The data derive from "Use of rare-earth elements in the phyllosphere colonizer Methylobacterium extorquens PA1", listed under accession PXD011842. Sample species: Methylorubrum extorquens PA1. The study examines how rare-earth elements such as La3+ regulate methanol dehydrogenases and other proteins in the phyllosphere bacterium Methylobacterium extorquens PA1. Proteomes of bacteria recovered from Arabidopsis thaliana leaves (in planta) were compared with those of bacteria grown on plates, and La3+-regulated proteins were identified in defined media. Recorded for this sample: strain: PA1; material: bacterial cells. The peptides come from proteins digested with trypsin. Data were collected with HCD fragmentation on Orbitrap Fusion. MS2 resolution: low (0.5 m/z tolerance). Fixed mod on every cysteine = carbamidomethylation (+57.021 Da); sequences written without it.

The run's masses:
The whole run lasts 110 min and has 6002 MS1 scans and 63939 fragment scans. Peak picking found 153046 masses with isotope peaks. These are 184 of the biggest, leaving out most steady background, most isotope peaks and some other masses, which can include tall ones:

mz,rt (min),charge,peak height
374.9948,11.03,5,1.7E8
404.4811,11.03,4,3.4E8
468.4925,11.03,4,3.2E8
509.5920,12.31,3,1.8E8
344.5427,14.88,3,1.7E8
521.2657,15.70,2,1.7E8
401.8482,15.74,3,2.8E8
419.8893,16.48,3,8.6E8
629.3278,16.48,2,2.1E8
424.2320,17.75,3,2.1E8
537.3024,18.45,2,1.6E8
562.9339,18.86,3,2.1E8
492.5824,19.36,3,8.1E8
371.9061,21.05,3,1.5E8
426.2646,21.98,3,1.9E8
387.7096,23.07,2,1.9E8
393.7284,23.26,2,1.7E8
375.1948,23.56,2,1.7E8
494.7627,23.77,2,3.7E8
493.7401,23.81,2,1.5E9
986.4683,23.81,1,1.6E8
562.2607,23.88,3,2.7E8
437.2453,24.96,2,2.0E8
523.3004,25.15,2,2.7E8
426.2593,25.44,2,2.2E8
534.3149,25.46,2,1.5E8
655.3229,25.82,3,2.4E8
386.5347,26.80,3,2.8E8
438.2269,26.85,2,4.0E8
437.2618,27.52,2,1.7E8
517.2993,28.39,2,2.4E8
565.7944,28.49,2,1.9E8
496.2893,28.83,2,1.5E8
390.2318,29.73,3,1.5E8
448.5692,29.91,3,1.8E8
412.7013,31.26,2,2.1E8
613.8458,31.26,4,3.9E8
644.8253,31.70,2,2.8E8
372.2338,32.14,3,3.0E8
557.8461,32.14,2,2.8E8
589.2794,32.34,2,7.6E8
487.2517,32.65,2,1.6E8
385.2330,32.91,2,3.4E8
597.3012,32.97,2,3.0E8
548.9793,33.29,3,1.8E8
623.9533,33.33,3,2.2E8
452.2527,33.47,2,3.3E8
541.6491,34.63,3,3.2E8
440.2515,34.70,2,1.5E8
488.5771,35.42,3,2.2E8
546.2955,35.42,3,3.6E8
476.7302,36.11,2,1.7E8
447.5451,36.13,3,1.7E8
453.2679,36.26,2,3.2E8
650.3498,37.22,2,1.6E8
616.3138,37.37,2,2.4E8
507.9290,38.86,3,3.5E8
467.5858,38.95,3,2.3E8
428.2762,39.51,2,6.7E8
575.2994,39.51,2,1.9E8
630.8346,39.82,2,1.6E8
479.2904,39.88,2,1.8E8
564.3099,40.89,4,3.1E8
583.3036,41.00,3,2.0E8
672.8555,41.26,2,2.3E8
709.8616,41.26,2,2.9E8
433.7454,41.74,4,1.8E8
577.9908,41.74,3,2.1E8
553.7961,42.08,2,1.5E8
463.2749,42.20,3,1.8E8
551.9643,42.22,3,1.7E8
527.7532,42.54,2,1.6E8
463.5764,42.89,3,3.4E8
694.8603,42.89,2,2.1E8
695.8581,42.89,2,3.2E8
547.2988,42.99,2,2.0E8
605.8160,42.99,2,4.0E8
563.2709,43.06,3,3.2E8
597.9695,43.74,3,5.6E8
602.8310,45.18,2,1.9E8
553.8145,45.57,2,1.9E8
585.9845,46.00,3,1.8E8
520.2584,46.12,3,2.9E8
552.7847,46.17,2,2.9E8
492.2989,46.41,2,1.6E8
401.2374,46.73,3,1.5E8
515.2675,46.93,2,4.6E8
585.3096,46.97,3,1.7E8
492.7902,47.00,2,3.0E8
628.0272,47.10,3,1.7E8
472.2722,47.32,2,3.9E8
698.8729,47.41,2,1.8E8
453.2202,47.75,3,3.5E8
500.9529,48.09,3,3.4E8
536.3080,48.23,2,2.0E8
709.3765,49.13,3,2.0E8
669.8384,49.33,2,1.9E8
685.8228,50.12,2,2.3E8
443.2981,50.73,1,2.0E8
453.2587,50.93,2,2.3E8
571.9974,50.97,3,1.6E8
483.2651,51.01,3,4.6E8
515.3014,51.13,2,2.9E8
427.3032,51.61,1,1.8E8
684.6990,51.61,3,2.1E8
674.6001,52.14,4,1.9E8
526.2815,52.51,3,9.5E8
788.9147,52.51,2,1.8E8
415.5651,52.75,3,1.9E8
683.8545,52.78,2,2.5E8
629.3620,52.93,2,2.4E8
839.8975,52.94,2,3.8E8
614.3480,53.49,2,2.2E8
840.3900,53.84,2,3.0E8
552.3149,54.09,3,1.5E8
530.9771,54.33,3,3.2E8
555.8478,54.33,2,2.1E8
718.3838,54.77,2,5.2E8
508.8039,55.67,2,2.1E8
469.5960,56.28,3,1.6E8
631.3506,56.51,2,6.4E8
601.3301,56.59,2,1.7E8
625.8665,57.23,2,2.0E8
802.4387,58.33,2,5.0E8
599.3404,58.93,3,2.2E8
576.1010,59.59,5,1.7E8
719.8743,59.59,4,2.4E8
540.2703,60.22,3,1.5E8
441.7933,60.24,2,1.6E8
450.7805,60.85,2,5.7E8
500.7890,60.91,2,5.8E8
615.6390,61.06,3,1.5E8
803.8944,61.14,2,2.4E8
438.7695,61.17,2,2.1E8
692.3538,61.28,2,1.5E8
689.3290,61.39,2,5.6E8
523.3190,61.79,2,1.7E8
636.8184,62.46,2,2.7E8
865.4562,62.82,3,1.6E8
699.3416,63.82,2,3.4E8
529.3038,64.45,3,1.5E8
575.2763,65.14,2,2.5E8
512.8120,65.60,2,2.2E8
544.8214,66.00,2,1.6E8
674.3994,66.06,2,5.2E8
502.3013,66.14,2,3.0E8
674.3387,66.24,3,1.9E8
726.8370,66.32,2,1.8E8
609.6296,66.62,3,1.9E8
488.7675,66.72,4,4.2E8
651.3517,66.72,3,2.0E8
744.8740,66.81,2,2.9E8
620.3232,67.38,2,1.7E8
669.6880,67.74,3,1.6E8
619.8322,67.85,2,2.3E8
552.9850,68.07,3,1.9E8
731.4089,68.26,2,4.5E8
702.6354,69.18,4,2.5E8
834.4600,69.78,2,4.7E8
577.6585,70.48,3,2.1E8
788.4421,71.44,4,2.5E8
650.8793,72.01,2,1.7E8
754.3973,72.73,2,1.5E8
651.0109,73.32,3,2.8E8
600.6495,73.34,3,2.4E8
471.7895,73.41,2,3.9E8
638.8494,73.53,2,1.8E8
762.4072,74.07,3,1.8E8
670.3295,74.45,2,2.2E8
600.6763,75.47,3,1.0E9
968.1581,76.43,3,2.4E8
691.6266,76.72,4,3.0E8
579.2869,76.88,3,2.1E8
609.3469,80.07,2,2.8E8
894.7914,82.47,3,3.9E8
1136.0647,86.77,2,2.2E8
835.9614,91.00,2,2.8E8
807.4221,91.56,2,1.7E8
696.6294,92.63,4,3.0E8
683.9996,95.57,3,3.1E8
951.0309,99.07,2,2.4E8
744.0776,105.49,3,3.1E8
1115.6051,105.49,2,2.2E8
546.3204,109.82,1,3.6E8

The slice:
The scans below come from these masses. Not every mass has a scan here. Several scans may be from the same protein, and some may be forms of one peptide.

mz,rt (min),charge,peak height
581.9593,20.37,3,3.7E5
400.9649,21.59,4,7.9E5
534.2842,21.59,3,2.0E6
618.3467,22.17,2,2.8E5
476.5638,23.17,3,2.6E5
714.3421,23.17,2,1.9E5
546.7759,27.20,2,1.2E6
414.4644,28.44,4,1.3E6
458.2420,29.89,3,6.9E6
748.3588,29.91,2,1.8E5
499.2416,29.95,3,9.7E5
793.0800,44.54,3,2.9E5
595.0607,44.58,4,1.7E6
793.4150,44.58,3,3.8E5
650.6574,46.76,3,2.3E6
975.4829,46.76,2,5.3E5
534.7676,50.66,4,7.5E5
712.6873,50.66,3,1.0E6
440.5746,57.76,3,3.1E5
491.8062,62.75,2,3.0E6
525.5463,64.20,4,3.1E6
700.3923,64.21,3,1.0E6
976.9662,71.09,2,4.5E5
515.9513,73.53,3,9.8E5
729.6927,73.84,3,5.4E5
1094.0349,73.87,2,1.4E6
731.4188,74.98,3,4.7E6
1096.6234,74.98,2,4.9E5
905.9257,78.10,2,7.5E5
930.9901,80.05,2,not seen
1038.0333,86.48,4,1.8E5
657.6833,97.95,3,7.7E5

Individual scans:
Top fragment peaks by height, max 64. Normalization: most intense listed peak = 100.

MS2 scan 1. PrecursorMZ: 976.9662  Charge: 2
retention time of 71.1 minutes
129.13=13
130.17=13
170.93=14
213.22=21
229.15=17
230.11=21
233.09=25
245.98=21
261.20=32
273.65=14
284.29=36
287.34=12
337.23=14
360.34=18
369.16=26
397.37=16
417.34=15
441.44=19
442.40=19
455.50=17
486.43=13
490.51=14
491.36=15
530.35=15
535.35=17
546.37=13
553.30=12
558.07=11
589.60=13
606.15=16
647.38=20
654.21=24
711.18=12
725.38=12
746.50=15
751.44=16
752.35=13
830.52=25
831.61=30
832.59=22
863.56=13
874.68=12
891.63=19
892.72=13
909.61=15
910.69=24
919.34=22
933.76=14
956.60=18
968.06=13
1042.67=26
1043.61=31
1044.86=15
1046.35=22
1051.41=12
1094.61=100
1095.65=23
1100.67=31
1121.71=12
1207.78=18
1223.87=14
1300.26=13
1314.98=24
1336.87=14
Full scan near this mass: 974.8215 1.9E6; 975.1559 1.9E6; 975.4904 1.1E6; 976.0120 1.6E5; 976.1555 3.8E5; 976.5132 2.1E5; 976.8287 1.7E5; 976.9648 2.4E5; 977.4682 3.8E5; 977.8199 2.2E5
Peak labels: 553.30 -> y4 | 1094.61 -> y9 | 1207.78 -> y10 +L | 1336.87 -> y11 +E | 261.20 -> b2 +FL | 360.34 -> b3 +V | 546.37 -> b5 +EG | 746.50 -> b7 +AE | 956.60 -> b9 +LP | 535.35 -> y4-H2O | 233.09 -> a2 | 968.06 -> p-H2O^2 | 1095.65 -> y9 13C
Top hit: FLVEGAELPEDAESYQR [very strong]
Protein: DNA polymerase III subunit chi (KEC54_26640, A0AAX3WE36, Methylorubrum extorquens)

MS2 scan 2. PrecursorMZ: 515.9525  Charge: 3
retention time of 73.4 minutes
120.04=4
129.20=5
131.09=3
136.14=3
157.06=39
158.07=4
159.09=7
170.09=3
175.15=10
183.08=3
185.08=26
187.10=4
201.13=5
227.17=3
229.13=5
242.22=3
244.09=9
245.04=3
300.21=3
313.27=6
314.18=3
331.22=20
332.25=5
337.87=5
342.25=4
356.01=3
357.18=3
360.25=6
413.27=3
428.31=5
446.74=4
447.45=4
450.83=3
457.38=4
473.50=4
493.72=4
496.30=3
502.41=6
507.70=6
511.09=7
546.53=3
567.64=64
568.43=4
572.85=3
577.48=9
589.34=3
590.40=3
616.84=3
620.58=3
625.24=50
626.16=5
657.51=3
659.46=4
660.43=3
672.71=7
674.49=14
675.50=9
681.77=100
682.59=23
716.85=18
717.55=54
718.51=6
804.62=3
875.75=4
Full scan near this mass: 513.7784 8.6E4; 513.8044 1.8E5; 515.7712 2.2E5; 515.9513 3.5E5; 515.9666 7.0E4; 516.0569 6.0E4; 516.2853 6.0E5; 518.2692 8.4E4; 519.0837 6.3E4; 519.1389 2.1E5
Peak labels: 175.15 -> y1 +R | 331.22 -> y2 +R | 674.49 -> y5 +EVD | 446.74 -> y7^2 +AF | 567.64 -> y9^2 +LQ | 625.24 -> y10^2 +D | 681.77 -> y11^2 +L | 716.85 -> y12^2 +A | 185.08 -> b2 +LA | 413.27 -> b4 +LD | 157.06 -> a2 or y1-H2O | 120.04 -> Imm-F
Top hit: LALDLQAFEVDRR [very strong]
Protein: BLUF domain-containing protein (KEC54_00355, A0AAX3WHP2, Methylorubrum extorquens)

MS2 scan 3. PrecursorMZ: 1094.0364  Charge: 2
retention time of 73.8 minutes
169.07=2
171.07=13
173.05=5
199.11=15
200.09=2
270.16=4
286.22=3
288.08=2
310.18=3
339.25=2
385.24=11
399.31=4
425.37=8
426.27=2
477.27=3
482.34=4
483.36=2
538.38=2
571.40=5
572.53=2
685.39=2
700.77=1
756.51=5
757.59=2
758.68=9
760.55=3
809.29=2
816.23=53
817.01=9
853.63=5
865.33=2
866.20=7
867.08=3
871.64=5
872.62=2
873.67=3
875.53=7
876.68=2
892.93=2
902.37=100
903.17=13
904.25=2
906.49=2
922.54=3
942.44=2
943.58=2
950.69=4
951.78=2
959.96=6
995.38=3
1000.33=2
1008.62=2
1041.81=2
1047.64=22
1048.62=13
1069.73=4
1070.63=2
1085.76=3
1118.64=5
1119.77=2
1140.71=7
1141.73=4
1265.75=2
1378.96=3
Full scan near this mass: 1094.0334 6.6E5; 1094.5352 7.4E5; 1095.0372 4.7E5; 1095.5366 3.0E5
Peak labels: 173.05 -> y2 +PG | 571.40 -> y6 | 1047.64 -> y11 | 1118.64 -> y12 +A | 1265.75 -> y13 +F | 1378.96 -> y14 +L | 902.37 -> y18^2 | 199.11 -> b2 +VV | 385.24 -> b4 +AD | 482.34 -> b5 +P | 922.54 -> b9 | 1069.73 -> b10 +F | 1140.71 -> b11 +A | 171.07 -> a2 | 483.36 -> b5 13C | 572.53 -> y6 13C | 1048.62 -> y11 13C | 1070.63 -> b10 13C | 1119.77 -> y12 13C | 1141.73 -> b11 13C
Top hit: VVADPPDDLFAPPGPKPADDPG [very strong]
Protein: Ribosome maturation factor RimM (rimM, A9W0G2, Methylorubrum extorquens)

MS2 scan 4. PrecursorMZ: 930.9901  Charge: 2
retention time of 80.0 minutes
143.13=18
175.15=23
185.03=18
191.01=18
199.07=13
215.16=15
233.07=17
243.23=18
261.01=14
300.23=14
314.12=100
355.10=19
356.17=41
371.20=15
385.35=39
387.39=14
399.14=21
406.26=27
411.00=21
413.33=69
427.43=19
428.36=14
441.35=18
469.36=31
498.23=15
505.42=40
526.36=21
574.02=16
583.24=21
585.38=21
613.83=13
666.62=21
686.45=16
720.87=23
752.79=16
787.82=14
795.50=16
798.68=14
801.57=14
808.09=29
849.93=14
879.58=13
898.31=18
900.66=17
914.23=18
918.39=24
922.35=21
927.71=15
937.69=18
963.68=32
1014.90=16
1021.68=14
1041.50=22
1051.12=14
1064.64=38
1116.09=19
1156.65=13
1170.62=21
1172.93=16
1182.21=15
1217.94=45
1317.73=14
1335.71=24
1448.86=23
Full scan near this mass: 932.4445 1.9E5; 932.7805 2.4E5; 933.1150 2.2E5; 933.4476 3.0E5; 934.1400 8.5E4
Peak labels: 175.15 -> y1 +R | 406.26 -> y3 +CA | 505.42 -> y4 +V | 963.68 -> y8 | 1064.64 -> y9 +T | 1335.71 -> y12 +GTL | 1448.86 -> y13 +I | 243.23 -> b2 +IE | 314.12 -> b3 +A | 413.33 -> b4 +V | 526.36 -> b5 +I | 1317.73 -> y12-H2O | 215.16 -> a2 | 385.35 -> a4 | 922.35 -> p-H2O^2
Top hit: IEAVIGTLTDTEIVCAR [very strong]
Protein: Ribosomal RNA small subunit methyltransferase G (rsmG, A9W327, Methylorubrum extorquens)

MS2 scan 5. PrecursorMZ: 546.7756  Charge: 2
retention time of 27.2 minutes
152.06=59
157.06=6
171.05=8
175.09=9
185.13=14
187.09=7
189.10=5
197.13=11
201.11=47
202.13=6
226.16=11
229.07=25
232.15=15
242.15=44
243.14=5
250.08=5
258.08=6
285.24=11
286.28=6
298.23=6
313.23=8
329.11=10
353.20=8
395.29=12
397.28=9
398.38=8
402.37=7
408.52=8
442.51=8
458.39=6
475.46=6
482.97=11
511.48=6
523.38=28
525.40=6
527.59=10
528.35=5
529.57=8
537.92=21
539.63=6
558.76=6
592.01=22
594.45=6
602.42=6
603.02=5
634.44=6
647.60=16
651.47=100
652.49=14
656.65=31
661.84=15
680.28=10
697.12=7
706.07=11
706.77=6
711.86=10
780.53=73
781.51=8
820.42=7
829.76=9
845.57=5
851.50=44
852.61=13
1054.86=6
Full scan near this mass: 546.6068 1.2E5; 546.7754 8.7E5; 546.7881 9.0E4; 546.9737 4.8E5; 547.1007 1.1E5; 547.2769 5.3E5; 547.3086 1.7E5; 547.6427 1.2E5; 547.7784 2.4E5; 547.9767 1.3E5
Peak labels: 175.09 -> y1 +R | 232.15 -> y2 +G | 395.29 -> y3 +Y | 523.38 -> y4 +Q | 594.45 -> y5 +A | 651.47 -> y6 +G | 780.53 -> y7 +E | 851.50 -> y8 +A | 482.97 -> y9^2 +L | 242.15 -> b3 +GAL | 313.23 -> b4 +A | 442.51 -> b5 +E | 634.44 -> y6-NH3 | 680.28 -> b8-H2O | 285.24 -> a4 | 537.92 -> p-H2O^2 | 652.49 -> y6 13C | 781.51 -> y7 13C | 852.61 -> y8 13C
Top hit: GALAEGAQYGR [very strong]
Protein: Helix-turn-helix transcriptional regulator (KEC54_08155, A0AAX3WJA6, Methylorubrum extorquens)

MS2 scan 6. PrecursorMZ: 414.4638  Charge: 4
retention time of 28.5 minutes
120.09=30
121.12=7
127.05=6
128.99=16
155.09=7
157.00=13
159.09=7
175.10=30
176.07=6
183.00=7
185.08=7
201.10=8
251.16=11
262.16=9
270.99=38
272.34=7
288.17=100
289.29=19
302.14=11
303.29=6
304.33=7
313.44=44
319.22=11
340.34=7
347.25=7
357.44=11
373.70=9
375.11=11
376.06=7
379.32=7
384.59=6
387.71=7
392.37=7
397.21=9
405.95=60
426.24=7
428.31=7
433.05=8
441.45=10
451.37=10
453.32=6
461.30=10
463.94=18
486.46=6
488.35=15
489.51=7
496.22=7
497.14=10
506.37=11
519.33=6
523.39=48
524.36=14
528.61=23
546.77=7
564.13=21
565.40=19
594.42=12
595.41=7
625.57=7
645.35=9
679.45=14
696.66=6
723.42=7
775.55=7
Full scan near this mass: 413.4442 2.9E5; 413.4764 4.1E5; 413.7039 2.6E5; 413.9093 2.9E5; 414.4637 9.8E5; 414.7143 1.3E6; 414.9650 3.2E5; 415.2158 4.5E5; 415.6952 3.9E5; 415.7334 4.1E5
Peak labels: no assignments
Top hit: unknown

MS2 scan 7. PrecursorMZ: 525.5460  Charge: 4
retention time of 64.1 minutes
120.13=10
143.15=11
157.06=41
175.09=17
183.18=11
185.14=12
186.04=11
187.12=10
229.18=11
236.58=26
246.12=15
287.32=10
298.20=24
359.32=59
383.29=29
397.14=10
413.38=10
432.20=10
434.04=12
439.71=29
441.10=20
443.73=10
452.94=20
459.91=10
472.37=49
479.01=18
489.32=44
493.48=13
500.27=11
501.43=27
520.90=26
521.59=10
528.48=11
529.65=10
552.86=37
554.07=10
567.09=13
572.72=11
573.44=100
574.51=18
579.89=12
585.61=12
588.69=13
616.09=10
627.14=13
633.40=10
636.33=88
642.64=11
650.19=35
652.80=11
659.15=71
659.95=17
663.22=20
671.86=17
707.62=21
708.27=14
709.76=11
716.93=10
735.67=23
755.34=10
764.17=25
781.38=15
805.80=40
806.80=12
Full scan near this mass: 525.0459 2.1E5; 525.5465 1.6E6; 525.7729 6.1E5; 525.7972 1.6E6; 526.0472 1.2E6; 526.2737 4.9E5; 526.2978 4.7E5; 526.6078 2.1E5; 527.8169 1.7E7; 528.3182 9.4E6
Peak labels: 175.09 -> y1 +R | 246.12 -> y2 +A | 359.32 -> y3 +L | 472.37 -> y4 +I | 573.44 -> y5 +T | 185.14 -> b2 +LA | 298.20 -> b3 +L | 659.15 -> b12^2 | 707.62 -> b13^2 +P | 764.17 -> b14^2 +L | 229.18 -> y2-NH3 | 157.06 -> y1-H2O or a2 | 574.51 -> y5 13C
Top hit: LALDTHKDHLGDPLTILAR [very strong]
Protein: Nicotinate-nucleotide--dimethylbenzimidazole phosphoribosyltransferase (cobU, A0A2N9AX16, Methylorubrum extorquens)

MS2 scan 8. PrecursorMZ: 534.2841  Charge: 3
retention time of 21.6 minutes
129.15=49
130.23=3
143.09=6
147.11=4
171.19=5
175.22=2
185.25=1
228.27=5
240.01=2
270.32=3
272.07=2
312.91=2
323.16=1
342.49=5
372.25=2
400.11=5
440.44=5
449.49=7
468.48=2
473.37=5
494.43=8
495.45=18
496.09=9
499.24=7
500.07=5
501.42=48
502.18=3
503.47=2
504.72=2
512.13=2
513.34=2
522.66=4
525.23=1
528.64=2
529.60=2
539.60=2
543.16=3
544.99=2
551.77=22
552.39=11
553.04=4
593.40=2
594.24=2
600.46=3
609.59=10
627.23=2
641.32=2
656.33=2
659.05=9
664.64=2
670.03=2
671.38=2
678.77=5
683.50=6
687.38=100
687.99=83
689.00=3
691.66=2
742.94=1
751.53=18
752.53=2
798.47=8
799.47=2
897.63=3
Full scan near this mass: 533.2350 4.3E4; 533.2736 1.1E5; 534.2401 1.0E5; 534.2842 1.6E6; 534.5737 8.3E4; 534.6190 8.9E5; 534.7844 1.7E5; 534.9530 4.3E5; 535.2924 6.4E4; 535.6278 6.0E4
Peak labels: 175.22 -> y1 +R | 473.37 -> y4 +ALN | 494.43 -> y9^2 | 551.77 -> y10^2 +D | 609.59 -> y11^2 +D | 659.05 -> y12^2 +V | 687.38 -> y13^2 +G | 751.53 -> y14^2 +K | 501.42 -> y14^3 | 228.27 -> b2 +VK | 499.24 -> b5 +GVD | 495.45 -> y14-H2O^3
Top hit: VKGVDDRTGAEALNR [very strong]
Protein: Ribosome maturation factor RimM (rimM, A9W0G2, Methylorubrum extorquens)

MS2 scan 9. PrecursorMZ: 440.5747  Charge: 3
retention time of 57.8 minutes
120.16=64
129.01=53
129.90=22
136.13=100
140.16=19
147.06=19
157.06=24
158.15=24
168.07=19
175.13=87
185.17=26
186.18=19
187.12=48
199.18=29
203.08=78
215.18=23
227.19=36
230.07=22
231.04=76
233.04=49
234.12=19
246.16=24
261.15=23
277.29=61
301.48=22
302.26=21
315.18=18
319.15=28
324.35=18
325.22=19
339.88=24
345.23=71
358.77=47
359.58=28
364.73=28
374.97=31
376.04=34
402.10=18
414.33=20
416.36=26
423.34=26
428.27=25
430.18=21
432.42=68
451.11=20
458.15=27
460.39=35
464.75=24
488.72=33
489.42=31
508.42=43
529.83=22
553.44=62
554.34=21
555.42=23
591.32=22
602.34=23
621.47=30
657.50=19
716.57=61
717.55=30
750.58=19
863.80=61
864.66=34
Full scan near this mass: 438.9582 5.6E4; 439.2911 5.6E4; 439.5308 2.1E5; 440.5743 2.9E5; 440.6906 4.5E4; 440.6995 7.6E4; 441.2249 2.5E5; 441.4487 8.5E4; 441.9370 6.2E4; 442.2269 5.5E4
Peak labels: 175.13 -> y1 +R | 416.36 -> y3 +LQ | 553.44 -> y4 +H | 277.29 -> y4^2 | 716.57 -> y5 +Y | 358.77 -> y5^2 | 432.42 -> y6^2 +F | 488.72 -> y7^2 +L | 231.04 -> b2 +TE | 158.15 -> y1-NH3 | 203.08 -> a2 | 120.16 -> Imm-F | 136.13 -> Imm-Y | 554.34 -> y4 13C | 717.55 -> y5 13C
Top hit: TEILFYHLQR [very strong]
Protein: DNA polymerase III subunit chi (KEC54_26640, A0AAX3WE36, Methylorubrum extorquens)

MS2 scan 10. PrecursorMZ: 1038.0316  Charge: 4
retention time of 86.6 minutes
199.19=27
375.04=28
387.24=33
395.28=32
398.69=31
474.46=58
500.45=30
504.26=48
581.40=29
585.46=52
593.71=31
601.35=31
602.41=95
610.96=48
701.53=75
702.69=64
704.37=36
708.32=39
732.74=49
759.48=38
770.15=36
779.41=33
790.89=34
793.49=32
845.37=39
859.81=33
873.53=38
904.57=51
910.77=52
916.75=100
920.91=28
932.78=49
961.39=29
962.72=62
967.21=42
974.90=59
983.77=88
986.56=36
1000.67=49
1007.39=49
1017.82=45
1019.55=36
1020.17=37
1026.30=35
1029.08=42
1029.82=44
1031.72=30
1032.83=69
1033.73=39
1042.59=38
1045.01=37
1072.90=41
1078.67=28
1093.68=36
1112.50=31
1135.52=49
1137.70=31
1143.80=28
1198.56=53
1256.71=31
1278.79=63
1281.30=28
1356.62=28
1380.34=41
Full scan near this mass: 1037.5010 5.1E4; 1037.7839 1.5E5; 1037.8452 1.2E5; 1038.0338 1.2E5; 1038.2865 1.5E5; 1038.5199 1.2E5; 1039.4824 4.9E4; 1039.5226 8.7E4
Peak labels: no assignments
Top hit: not identified

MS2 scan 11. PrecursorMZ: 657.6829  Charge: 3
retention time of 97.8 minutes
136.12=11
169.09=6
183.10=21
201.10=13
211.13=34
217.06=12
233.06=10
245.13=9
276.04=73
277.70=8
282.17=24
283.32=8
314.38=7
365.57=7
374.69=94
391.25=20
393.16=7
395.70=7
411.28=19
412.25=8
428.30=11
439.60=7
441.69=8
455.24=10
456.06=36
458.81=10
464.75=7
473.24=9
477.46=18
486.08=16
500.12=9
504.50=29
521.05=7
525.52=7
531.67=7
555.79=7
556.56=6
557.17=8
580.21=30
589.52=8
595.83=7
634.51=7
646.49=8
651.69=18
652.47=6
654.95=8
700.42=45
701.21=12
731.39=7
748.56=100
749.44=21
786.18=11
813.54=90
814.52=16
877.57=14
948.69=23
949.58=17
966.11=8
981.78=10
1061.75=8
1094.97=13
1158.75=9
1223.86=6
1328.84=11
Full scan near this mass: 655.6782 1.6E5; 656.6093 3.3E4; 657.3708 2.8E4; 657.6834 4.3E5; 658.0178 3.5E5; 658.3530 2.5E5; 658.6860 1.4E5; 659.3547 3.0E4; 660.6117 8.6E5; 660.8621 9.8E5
Peak labels: 276.04 -> y2 +TR | 391.25 -> y3 +D | 504.50 -> y4 +L | 748.56 -> y6 +PF | 374.69 -> y6^2 | 877.57 -> y7 +E | 948.69 -> y8 +A | 1061.75 -> y9 +L | 531.67 -> y9^2 | 1158.75 -> y10 +P | 580.21 -> y10^2 | 700.42 -> b5 | 813.54 -> b6 +I | 456.06 -> b7^2 +P | 1094.97 -> b9 +LA | 1223.86 -> b10 +E | 634.51 -> y5-NH3 | 731.39 -> y6-NH3 | 428.30 -> a3 | 749.44 -> y6 13C | 814.52 -> b6 13C | 949.58 -> y8 13C
Top hit: LRWDEIPLAEPFLDTR [very strong]
Protein: Diaminopimelate epimerase (dapF, A9W6A5, Methylorubrum extorquens)

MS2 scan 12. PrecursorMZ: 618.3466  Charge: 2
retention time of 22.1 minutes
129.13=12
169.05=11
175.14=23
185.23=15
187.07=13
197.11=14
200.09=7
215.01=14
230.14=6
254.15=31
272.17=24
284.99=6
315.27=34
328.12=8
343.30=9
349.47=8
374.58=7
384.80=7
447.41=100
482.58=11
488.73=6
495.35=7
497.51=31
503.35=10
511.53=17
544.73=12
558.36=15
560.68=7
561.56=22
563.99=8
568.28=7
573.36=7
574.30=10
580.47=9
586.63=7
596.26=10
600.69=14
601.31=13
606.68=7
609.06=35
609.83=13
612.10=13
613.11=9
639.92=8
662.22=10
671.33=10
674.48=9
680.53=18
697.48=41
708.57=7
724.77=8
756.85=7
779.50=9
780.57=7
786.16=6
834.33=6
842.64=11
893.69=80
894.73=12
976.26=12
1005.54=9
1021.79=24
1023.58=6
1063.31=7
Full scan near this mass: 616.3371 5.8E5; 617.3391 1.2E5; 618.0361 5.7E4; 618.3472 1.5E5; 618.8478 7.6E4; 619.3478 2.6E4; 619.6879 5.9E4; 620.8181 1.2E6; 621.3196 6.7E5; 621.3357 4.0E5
Peak labels: 175.14 -> y1 +R | 497.51 -> y4 +HNA | 596.26 -> y5 +V | 697.48 -> y6 +T | 349.47 -> y6^2 | 893.69 -> y8 +PV | 447.41 -> y8^2 | 1021.79 -> y10 +GA | 511.53 -> y10^2 | 215.01 -> b2 +LT | 272.17 -> b3 +G | 343.30 -> b4 +A | 680.53 -> y6-NH3 | 779.50 -> y7-NH3 | 197.11 -> b2-H2O | 254.15 -> b3-H2O | 187.07 -> a2 | 315.27 -> a4 | 609.06 -> p-H2O^2 | 894.73 -> y8 13C
Top hit: LTGAPVTVHNAR [very strong]
Protein: Ribosomal RNA small subunit methyltransferase G (rsmG, A9W327, Methylorubrum extorquens)

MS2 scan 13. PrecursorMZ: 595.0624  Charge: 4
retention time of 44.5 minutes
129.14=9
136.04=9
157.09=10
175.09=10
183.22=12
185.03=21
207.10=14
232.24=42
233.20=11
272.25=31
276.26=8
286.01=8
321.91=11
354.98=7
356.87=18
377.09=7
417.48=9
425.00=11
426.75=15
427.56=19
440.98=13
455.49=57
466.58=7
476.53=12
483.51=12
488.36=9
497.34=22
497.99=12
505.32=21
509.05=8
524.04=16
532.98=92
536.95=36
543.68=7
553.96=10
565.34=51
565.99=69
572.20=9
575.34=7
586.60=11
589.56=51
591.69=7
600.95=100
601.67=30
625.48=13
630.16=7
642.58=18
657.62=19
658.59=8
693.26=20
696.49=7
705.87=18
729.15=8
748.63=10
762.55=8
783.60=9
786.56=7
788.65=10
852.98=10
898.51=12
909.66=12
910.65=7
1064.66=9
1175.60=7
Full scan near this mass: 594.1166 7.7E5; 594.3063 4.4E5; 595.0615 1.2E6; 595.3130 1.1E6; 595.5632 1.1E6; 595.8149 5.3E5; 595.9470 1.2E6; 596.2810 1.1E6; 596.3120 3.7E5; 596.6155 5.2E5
Peak labels: 175.09 -> y1 +R | 232.24 -> y2 +G | 505.32 -> y5 +ASD | 642.58 -> y6 +H | 321.91 -> y6^2 | 909.66 -> y9 +GPL | 455.49 -> y9^2 | 536.95 -> y10^2 +Y | 565.34 -> y11^2 +G | 600.95 -> y12^2 +A | 657.62 -> y13^2 +I | 693.26 -> y14^2 +A | 466.58 -> b4 | 783.60 -> b7 +TSE | 440.98 -> b8^2 +P | 497.34 -> b9^2 +L | 1064.66 -> b10 +A | 532.98 -> b10^2 | 589.56 -> b11^2 +I | 136.04 -> Imm-Y | 910.65 -> y9 13C
Top hit: LKSHTSEPLAIAGYGPLHASDGR [very strong]
Protein: Ribosome maturation factor RimM (rimM, A9W0G2, Methylorubrum extorquens)

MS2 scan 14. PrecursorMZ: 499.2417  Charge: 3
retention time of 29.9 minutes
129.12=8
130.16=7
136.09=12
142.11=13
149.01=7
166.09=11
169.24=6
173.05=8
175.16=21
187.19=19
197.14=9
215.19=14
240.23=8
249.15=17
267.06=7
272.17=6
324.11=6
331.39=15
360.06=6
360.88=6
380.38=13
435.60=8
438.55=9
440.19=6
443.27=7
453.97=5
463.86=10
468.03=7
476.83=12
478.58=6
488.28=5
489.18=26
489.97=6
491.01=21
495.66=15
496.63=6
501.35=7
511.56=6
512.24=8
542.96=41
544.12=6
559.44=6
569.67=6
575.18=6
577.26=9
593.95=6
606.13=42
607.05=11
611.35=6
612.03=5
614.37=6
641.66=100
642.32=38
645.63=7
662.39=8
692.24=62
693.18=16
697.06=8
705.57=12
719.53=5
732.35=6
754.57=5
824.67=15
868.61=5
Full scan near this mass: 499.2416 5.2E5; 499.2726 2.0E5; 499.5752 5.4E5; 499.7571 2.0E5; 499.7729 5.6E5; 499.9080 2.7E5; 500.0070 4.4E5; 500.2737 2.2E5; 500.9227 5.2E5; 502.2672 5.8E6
Peak labels: 175.16 -> y1 +R | 331.39 -> y2 +R | 662.39 -> y5 +PAY | 512.24 -> y8^2 +ACE | 577.26 -> y9^2 +M | 606.13 -> y10^2 +G | 641.66 -> y11^2 +A | 692.24 -> y12^2 +T | 215.19 -> b2 +IT | 705.57 -> b7 | 197.14 -> b2-H2O | 187.19 -> a2 | 136.09 -> Imm-Y
Top hit: ITAGMACEPAYRR [very strong]
Protein: Helix-turn-helix transcriptional regulator (KEC54_08155, A0AAX3WJA6, Methylorubrum extorquens)

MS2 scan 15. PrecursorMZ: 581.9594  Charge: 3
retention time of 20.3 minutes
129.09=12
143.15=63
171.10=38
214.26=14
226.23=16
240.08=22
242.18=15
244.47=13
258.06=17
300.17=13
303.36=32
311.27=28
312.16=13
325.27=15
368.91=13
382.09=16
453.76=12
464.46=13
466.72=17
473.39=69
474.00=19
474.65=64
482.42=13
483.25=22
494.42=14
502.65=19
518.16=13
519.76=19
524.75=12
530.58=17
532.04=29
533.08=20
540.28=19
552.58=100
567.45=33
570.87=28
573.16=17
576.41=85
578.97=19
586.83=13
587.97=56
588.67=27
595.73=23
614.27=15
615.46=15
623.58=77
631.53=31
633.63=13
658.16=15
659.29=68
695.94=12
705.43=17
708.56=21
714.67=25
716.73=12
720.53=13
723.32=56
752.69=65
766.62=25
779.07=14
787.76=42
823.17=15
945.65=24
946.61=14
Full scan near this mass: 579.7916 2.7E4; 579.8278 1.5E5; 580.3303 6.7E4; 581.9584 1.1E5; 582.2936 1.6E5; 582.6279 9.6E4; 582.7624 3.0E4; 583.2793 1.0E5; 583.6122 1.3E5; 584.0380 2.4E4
Peak labels: 303.36 -> y2 +KR | 633.63 -> y5 +QSD | 720.53 -> y6 +S | 945.65 -> y8 +PQ | 473.39 -> y8^2 | 552.58 -> y10^2 +GT | 368.91 -> y10^3 | 587.97 -> y11^2 +A | 623.58 -> y12^2 +A | 659.29 -> y13^2 +A | 723.32 -> y14^2 +Q | 787.76 -> y15^2 +E | 171.10 -> b2 +GL | 300.17 -> b3 +E | 143.15 -> a2 | 482.42 -> b5-NH3 or y14^3 | 576.41 -> p-H2O^3 | 946.61 -> y8 13C
Top hit: GLEQAAAGTPQSQSDKR [very strong]
Protein: Xanthine dehydrogenase family protein subunit M (KEC54_04170, A0AAX3WK62, Methylorubrum extorquens)

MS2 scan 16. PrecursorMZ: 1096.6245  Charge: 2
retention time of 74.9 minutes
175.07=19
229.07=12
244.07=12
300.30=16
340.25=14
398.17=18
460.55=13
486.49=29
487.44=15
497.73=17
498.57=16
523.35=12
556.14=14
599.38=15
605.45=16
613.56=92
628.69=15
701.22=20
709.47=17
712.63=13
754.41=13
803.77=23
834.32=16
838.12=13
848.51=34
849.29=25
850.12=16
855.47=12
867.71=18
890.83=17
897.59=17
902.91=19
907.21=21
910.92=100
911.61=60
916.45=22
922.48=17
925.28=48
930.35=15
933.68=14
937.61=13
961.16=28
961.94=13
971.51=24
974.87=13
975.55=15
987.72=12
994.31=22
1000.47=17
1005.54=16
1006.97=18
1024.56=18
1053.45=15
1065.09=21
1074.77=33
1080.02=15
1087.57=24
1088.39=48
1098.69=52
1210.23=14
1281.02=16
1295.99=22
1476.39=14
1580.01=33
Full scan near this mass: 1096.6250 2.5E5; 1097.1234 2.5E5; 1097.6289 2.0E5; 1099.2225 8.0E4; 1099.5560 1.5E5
Peak labels: 175.07 -> y1 +R | 613.56 -> y5 | 1295.99 -> y13 | 925.28 -> y18^2 | 897.59 -> b8 | 1580.01 -> b16 | 1087.57 -> p-H2O^2
Top hit: TLELANVRPAAGSSPDLLIVR [strong]
Protein: Ribosome maturation factor RimM (rimM, A9W0G2, Methylorubrum extorquens)

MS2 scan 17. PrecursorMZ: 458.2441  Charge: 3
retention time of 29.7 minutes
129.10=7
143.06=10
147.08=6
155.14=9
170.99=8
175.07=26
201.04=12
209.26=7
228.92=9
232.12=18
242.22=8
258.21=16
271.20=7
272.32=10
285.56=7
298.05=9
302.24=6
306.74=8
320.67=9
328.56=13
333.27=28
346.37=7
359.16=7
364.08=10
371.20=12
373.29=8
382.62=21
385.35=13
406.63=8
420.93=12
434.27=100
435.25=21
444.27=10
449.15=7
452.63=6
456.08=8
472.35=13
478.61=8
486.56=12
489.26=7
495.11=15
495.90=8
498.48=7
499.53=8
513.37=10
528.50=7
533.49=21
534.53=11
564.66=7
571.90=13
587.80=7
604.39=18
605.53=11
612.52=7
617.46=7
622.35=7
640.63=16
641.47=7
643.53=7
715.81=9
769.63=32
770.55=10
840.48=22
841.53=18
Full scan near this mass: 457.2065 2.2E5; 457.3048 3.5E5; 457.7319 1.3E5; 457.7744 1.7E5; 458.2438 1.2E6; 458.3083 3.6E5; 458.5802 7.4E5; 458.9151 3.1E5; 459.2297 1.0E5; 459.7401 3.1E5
Peak labels: 333.27 -> y3 +SAR | 434.27 -> y4 +T | 533.49 -> y5 +V | 604.39 -> y6 +A | 643.53 -> y12^2 | 359.16 -> b3 +SDR | 472.35 -> b4 +L | 320.67 -> b6^2 +PA | 769.63 -> b7 +E | 385.35 -> b7^2 | 840.48 -> b8 +A | 420.93 -> b8^2 | 175.07 -> y1 or a2 | 435.25 -> y4 13C | 770.55 -> b7 13C
Top hit: SDRLPAEAVTSAR [very strong]
Protein: Ribosome maturation factor RimM (rimM, A9W0G2, Methylorubrum extorquens)

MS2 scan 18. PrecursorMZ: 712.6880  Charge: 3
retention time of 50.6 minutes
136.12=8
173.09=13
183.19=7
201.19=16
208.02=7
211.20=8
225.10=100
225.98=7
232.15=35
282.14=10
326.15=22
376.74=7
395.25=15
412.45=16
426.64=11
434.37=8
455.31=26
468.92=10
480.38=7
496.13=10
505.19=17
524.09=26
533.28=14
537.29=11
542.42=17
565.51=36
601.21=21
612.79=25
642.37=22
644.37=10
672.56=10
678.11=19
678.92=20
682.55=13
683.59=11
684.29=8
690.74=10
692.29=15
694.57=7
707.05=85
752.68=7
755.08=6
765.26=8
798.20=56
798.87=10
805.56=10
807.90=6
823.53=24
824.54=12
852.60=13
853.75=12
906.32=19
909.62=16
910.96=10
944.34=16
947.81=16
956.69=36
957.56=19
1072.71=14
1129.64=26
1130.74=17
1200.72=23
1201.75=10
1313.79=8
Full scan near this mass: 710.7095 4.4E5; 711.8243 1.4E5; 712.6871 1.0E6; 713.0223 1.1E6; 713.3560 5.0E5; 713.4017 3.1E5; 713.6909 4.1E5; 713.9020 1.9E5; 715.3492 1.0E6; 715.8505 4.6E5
Against scan 13, this peptide measures about 241.18 Da lighter. Recurring here: that scan's y2, y5, y6, y9, y9^2, y11^2 and y12^2. Shifted by that mass, divided by the ion's charge: scan 13's b4 to 225.10 (b2 here), b7 to 542.42 (b5 here), b9^2 to 376.74 (b7^2 here), b10 to 823.53 (b8 here), b10^2 to 412.45 (b8^2 here).
Peak labels: 232.15 -> y2 +GR | 434.37 -> y4 +SD | 505.19 -> y5 +A | 642.37 -> y6 +H | 852.60 -> y8 +PL | 909.62 -> y9 +G | 455.31 -> y9^2 | 1072.71 -> y10 +Y | 1129.64 -> y11 +G | 565.51 -> y11^2 | 1200.72 -> y12 +A | 601.21 -> y12^2 | 1313.79 -> y13 +I | 798.20 -> y16^2 +PLA | 906.32 -> y18^2 +SE | 956.69 -> y19^2 +T | 225.10 -> b2 +SH | 326.15 -> b3 +T | 542.42 -> b5 +SE | 752.68 -> b7 +PL | 376.74 -> b7^2 | 823.53 -> b8 +A | 412.45 -> b8^2 | 468.92 -> b9^2 +I | 805.56 -> b8-H2O | 682.55 -> b14-H2O^2 | 395.25 -> b4-H2O or y12-H2O^3 | 707.05 -> p-H2O^3 | 136.12 -> Imm-Y | 824.54 -> b8 13C | 1130.74 -> y11 13C | 1201.75 -> y12 13C
Top hit: SHTSEPLAIAGYGPLHASDGR [very strong]
Protein: Ribosome maturation factor RimM (rimM, A9W0G2, Methylorubrum extorquens)

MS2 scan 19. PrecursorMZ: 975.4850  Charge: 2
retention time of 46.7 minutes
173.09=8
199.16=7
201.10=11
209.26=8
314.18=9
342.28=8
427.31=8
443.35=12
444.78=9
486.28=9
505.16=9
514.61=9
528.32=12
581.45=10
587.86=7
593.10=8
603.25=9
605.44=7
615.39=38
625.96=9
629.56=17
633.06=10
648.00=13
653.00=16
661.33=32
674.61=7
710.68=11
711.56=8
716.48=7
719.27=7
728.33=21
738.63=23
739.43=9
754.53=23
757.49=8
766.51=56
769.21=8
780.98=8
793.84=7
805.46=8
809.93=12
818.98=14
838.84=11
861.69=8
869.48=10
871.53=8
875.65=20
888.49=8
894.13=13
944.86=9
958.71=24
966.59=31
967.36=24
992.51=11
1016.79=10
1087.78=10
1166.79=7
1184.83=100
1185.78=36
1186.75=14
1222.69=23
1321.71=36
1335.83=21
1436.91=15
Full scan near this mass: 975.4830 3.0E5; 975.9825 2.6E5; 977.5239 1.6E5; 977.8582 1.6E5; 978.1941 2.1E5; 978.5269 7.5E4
Peak labels: 615.39 -> y6 | 728.33 -> y7 +L | 958.71 -> y9 +TE | 1087.78 -> y10 +E | 1184.83 -> y11 +P | 593.10 -> y11^2 | 1321.71 -> y12 +H | 661.33 -> y12^2 | 1436.91 -> y13 +D | 719.27 -> y13^2 | 754.53 -> y14^2 +A | 818.98 -> y15^2 +E | 875.65 -> y16^2 +I | 201.10 -> b2 +SL | 314.18 -> b3 +I | 443.35 -> b4 +E | 514.61 -> b5 +A | 629.56 -> b6 +D | 766.51 -> b7 +H | 992.51 -> b9 +PE | 1222.69 -> b11 +TE | 1335.83 -> b12 +L | 780.98 -> b15^2 +PAG | 1166.79 -> y11-H2O | 173.09 -> a2 | 486.28 -> a5 | 738.63 -> a7 | 966.59 -> p-H2O^2 | 1185.78 -> y11 13C
Top hit: SLIEADHPETELPAGQSR [very strong]
Protein: Helix-turn-helix transcriptional regulator (KEC54_08155, A0AAX3WJA6, Methylorubrum extorquens)

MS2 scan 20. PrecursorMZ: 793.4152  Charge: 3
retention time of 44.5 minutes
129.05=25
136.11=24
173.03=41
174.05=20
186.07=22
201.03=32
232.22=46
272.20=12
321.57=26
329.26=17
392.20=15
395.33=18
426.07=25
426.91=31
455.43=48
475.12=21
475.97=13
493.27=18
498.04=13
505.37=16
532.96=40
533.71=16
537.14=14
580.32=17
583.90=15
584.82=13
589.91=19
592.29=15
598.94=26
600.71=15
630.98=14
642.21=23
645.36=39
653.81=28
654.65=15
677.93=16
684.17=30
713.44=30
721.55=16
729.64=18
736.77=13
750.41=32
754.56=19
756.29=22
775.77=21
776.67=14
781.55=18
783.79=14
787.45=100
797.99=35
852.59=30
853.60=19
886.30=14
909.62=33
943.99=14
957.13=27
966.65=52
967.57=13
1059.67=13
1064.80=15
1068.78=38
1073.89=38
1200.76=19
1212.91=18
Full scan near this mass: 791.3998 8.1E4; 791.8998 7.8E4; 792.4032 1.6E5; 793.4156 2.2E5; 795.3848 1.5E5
Peak labels: 232.22 -> y2 +GR | 505.37 -> y5 +ASD | 642.21 -> y6 +H | 852.59 -> y8 +PL | 426.91 -> y8^2 | 909.62 -> y9 +G | 455.43 -> y9^2 | 537.14 -> y10^2 +Y | 1200.76 -> y12 +AG | 797.99 -> y16^2 | 1068.78 -> y21^2 | 392.20 -> b7^2 | 532.96 -> b10^2 +PLA | 653.81 -> b13^2 +IAG | 1073.89 -> b21^2 | 754.56 -> b15-H2O^2 | 329.26 -> b3 or y3-H2O | 677.93 -> b20^3 or y20-H2O^3 | 684.17 -> y20^3 or y14-H2O^2 | 1064.80 -> b10 or b21-H2O^2 | 787.45 -> p-H2O^3 | 136.11 -> Imm-Y | 853.60 -> y8 13C
Top hit: LKSHTSEPLAIAGYGPLHASDGR isolated at M+1 [very strong]
Protein: Ribosome maturation factor RimM (rimM, A9W0G2, Methylorubrum extorquens)

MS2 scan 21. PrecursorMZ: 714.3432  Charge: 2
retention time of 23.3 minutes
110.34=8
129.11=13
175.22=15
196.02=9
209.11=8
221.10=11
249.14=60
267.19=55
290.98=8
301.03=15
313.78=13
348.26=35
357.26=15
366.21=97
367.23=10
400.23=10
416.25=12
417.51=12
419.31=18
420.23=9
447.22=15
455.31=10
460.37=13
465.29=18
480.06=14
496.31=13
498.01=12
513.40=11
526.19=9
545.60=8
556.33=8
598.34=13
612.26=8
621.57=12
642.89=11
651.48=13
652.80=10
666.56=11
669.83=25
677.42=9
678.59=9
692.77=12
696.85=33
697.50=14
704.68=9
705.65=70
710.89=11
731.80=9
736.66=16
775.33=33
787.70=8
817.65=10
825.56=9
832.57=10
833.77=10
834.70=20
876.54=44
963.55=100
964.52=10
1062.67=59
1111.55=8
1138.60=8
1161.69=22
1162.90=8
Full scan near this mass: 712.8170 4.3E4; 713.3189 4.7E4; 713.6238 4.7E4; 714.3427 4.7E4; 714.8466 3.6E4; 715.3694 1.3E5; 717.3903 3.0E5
Peak labels: 175.22 -> y1 +R | 460.37 -> y4 +VGE | 775.33 -> y7 +AED | 876.54 -> y8 +T | 963.55 -> y9 +S | 1062.67 -> y10 +V | 1161.69 -> y11 +V | 267.19 -> b2 +EH | 366.21 -> b3 +V | 465.29 -> b4 +V | 249.14 -> b2-H2O | 348.26 -> b3-H2O | 705.65 -> p-H2O^2 | 367.23 -> b3 13C | 964.52 -> y9 13C
Top hit: EHVVSTAEDVGER [very strong]
Protein: DUF1178 family protein (KEC54_18070, A0AAX3WAD6, Methylorubrum extorquens)

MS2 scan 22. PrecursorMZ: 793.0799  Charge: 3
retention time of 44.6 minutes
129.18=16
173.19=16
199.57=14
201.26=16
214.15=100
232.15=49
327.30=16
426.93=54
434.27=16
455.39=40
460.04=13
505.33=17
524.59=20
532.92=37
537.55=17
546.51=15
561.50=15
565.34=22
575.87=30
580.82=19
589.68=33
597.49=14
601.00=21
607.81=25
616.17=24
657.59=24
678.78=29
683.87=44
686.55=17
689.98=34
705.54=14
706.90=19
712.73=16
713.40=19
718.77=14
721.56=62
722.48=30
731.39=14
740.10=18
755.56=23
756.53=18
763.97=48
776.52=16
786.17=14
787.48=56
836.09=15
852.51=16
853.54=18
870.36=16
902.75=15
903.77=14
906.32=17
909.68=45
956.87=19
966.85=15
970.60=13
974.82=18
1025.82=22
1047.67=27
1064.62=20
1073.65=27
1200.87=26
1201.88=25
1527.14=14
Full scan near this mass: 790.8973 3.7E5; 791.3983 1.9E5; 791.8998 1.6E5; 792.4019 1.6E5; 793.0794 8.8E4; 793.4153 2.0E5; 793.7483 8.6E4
The same neutral mass as scan 13, in a different charge state and at about the same time. Shared peaks include that scan's b11^2, y2, y5, y9, y9^2, y11^2, y12^2 and y13^2.
Peak labels: 232.15 -> y2 +GR | 434.27 -> y4 +SD | 505.33 -> y5 +A | 755.56 -> y7 +LH | 852.51 -> y8 +P | 426.93 -> y8^2 | 909.68 -> y9 +G | 455.39 -> y9^2 | 565.34 -> y11^2 +GY | 1200.87 -> y12 +A | 601.00 -> y12^2 | 657.59 -> y13^2 +I | 906.32 -> y18^2 | 956.87 -> y19^2 +T | 683.87 -> y20^3 +H | 589.68 -> b11^2 | 1073.65 -> b21^2 | 1047.67 -> b10-NH3 | 616.17 -> b12-H2O^2 | 214.15 -> a2 or y2-H2O | 1064.62 -> b10 or b21-H2O^2 | 787.48 -> p-H2O^3 | 1201.88 -> y12 13C
Top hit: LKSHTSEPLAIAGYGPLHASDGR [very strong]
Protein: Ribosome maturation factor RimM (rimM, A9W0G2, Methylorubrum extorquens)

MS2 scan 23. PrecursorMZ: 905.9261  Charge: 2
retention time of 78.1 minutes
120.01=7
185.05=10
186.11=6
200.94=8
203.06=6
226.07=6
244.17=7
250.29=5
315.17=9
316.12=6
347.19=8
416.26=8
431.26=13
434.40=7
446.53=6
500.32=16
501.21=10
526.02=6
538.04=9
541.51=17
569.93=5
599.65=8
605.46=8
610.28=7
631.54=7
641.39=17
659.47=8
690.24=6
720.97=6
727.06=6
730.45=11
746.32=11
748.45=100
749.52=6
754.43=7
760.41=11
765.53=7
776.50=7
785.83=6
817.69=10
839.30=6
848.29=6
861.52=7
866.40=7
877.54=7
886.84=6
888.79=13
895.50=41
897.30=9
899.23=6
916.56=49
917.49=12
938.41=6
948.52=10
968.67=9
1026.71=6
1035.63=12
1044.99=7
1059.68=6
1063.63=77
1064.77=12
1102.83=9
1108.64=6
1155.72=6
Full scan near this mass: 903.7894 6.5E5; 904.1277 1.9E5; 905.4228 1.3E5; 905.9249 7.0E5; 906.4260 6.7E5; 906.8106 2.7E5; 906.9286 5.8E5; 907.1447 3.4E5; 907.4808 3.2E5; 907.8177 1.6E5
Peak labels: 434.40 -> y5 | 748.45 -> y8 +PGC | 895.50 -> y9 +F | 500.32 -> b4 | 746.32 -> b6 +VF | 817.69 -> b7 +A | 916.56 -> b8 +V | 1063.63 -> b9 +F | 416.26 -> y5-H2O | 730.45 -> y8-H2O | 877.54 -> y9-H2O | 1035.63 -> a9 | 897.30 -> p-H2O^2 | 120.01 -> Imm-F | 749.52 -> y8 13C | 917.49 -> b8 13C | 1064.77 -> b9 13C
Top hit: VREDVFAVFPGCGEGTA [very strong]
Protein: Helix-turn-helix transcriptional regulator (KEC54_08155, A0AAX3WJA6, Methylorubrum extorquens)

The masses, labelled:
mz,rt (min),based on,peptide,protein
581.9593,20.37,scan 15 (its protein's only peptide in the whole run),GLEQAAAGTPQSQSDKR,Xanthine dehydrogenase family protein subunit M (A0AAX3WK62) (rests on one peptide)
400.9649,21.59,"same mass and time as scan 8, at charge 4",VKGVDDRTGAEALNR,rimM
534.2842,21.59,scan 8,VKGVDDRTGAEALNR,rimM
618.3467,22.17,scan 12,LTGAPVTVHNAR,rsmG
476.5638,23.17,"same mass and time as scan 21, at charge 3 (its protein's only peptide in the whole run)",EHVVSTAEDVGER,DUF1178 family protein (A0AAX3WAD6) (rests on one peptide)
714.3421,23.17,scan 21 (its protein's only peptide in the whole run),EHVVSTAEDVGER,DUF1178 family protein (A0AAX3WAD6) (rests on one peptide)
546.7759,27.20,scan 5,GALAEGAQYGR,Helix-turn-helix transcriptional regulator (A0AAX3WJA6)
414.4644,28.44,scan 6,unlabelled,-
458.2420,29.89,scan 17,SDRLPAEAVTSAR,rimM
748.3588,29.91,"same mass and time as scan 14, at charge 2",ITAGMACEPAYRR,Helix-turn-helix transcriptional regulator (A0AAX3WJA6)
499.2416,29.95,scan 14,ITAGMACEPAYRR,Helix-turn-helix transcriptional regulator (A0AAX3WJA6)
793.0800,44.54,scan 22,LKSHTSEPLAIAGYGPLHASDGR,rimM
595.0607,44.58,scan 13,LKSHTSEPLAIAGYGPLHASDGR,rimM
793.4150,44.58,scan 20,LKSHTSEPLAIAGYGPLHASDGR isolated at M+1,rimM
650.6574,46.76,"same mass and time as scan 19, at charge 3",SLIEADHPETELPAGQSR,Helix-turn-helix transcriptional regulator (A0AAX3WJA6)
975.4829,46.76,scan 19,SLIEADHPETELPAGQSR,Helix-turn-helix transcriptional regulator (A0AAX3WJA6)
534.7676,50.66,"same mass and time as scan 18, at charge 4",SHTSEPLAIAGYGPLHASDGR,rimM
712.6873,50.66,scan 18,SHTSEPLAIAGYGPLHASDGR,rimM
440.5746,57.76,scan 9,TEILFYHLQR,DNA polymerase III subunit chi (A0AAX3WE36)
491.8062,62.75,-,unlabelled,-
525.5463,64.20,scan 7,LALDTHKDHLGDPLTILAR,cobU
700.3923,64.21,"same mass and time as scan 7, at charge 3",LALDTHKDHLGDPLTILAR,cobU
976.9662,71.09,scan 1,FLVEGAELPEDAESYQR,DNA polymerase III subunit chi (A0AAX3WE36)
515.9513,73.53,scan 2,LALDLQAFEVDRR,BLUF domain-containing protein (A0AAX3WHP2)
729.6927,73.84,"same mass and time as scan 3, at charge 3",VVADPPDDLFAPPGPKPADDPG,rimM
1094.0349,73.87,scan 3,VVADPPDDLFAPPGPKPADDPG,rimM
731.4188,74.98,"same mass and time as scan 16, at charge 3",TLELANVRPAAGSSPDLLIVR,rimM
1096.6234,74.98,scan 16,TLELANVRPAAGSSPDLLIVR,rimM
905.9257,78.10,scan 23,VREDVFAVFPGCGEGTA,Helix-turn-helix transcriptional regulator (A0AAX3WJA6)
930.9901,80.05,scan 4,IEAVIGTLTDTEIVCAR,rsmG
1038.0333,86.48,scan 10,unlabelled,-
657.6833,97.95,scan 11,LRWDEIPLAEPFLDTR,dapF

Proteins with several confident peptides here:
- Scans 1 and 9: 2 peptides of DNA polymerase III subunit chi (KEC54_26640, A0AAX3WE36, Methylorubrum extorquens). These scans cover residues 2-11 and 89-105 of its 150 residues.
- Scans 3, 8, 13, 16, 17, 18, 20 and 22: 6 peptides of Ribosome maturation factor RimM (rimM, A9W0G2, Methylorubrum extorquens). These scans cover residues 15-27, 62-120 and 202-223 of its 223 residues.
- Scans 4 and 12: 2 peptides of Ribosomal RNA small subunit methyltransferase G (rsmG, A9W327, Methylorubrum extorquens). These scans cover residues 114-142 of its 211 residues.
- Scans 5, 14, 19 and 23: 4 peptides of Helix-turn-helix transcriptional regulator (KEC54_08155, A0AAX3WJA6, Methylorubrum extorquens). These scans cover residues 2-19, 222-245 and 250-266 of its 266 residues.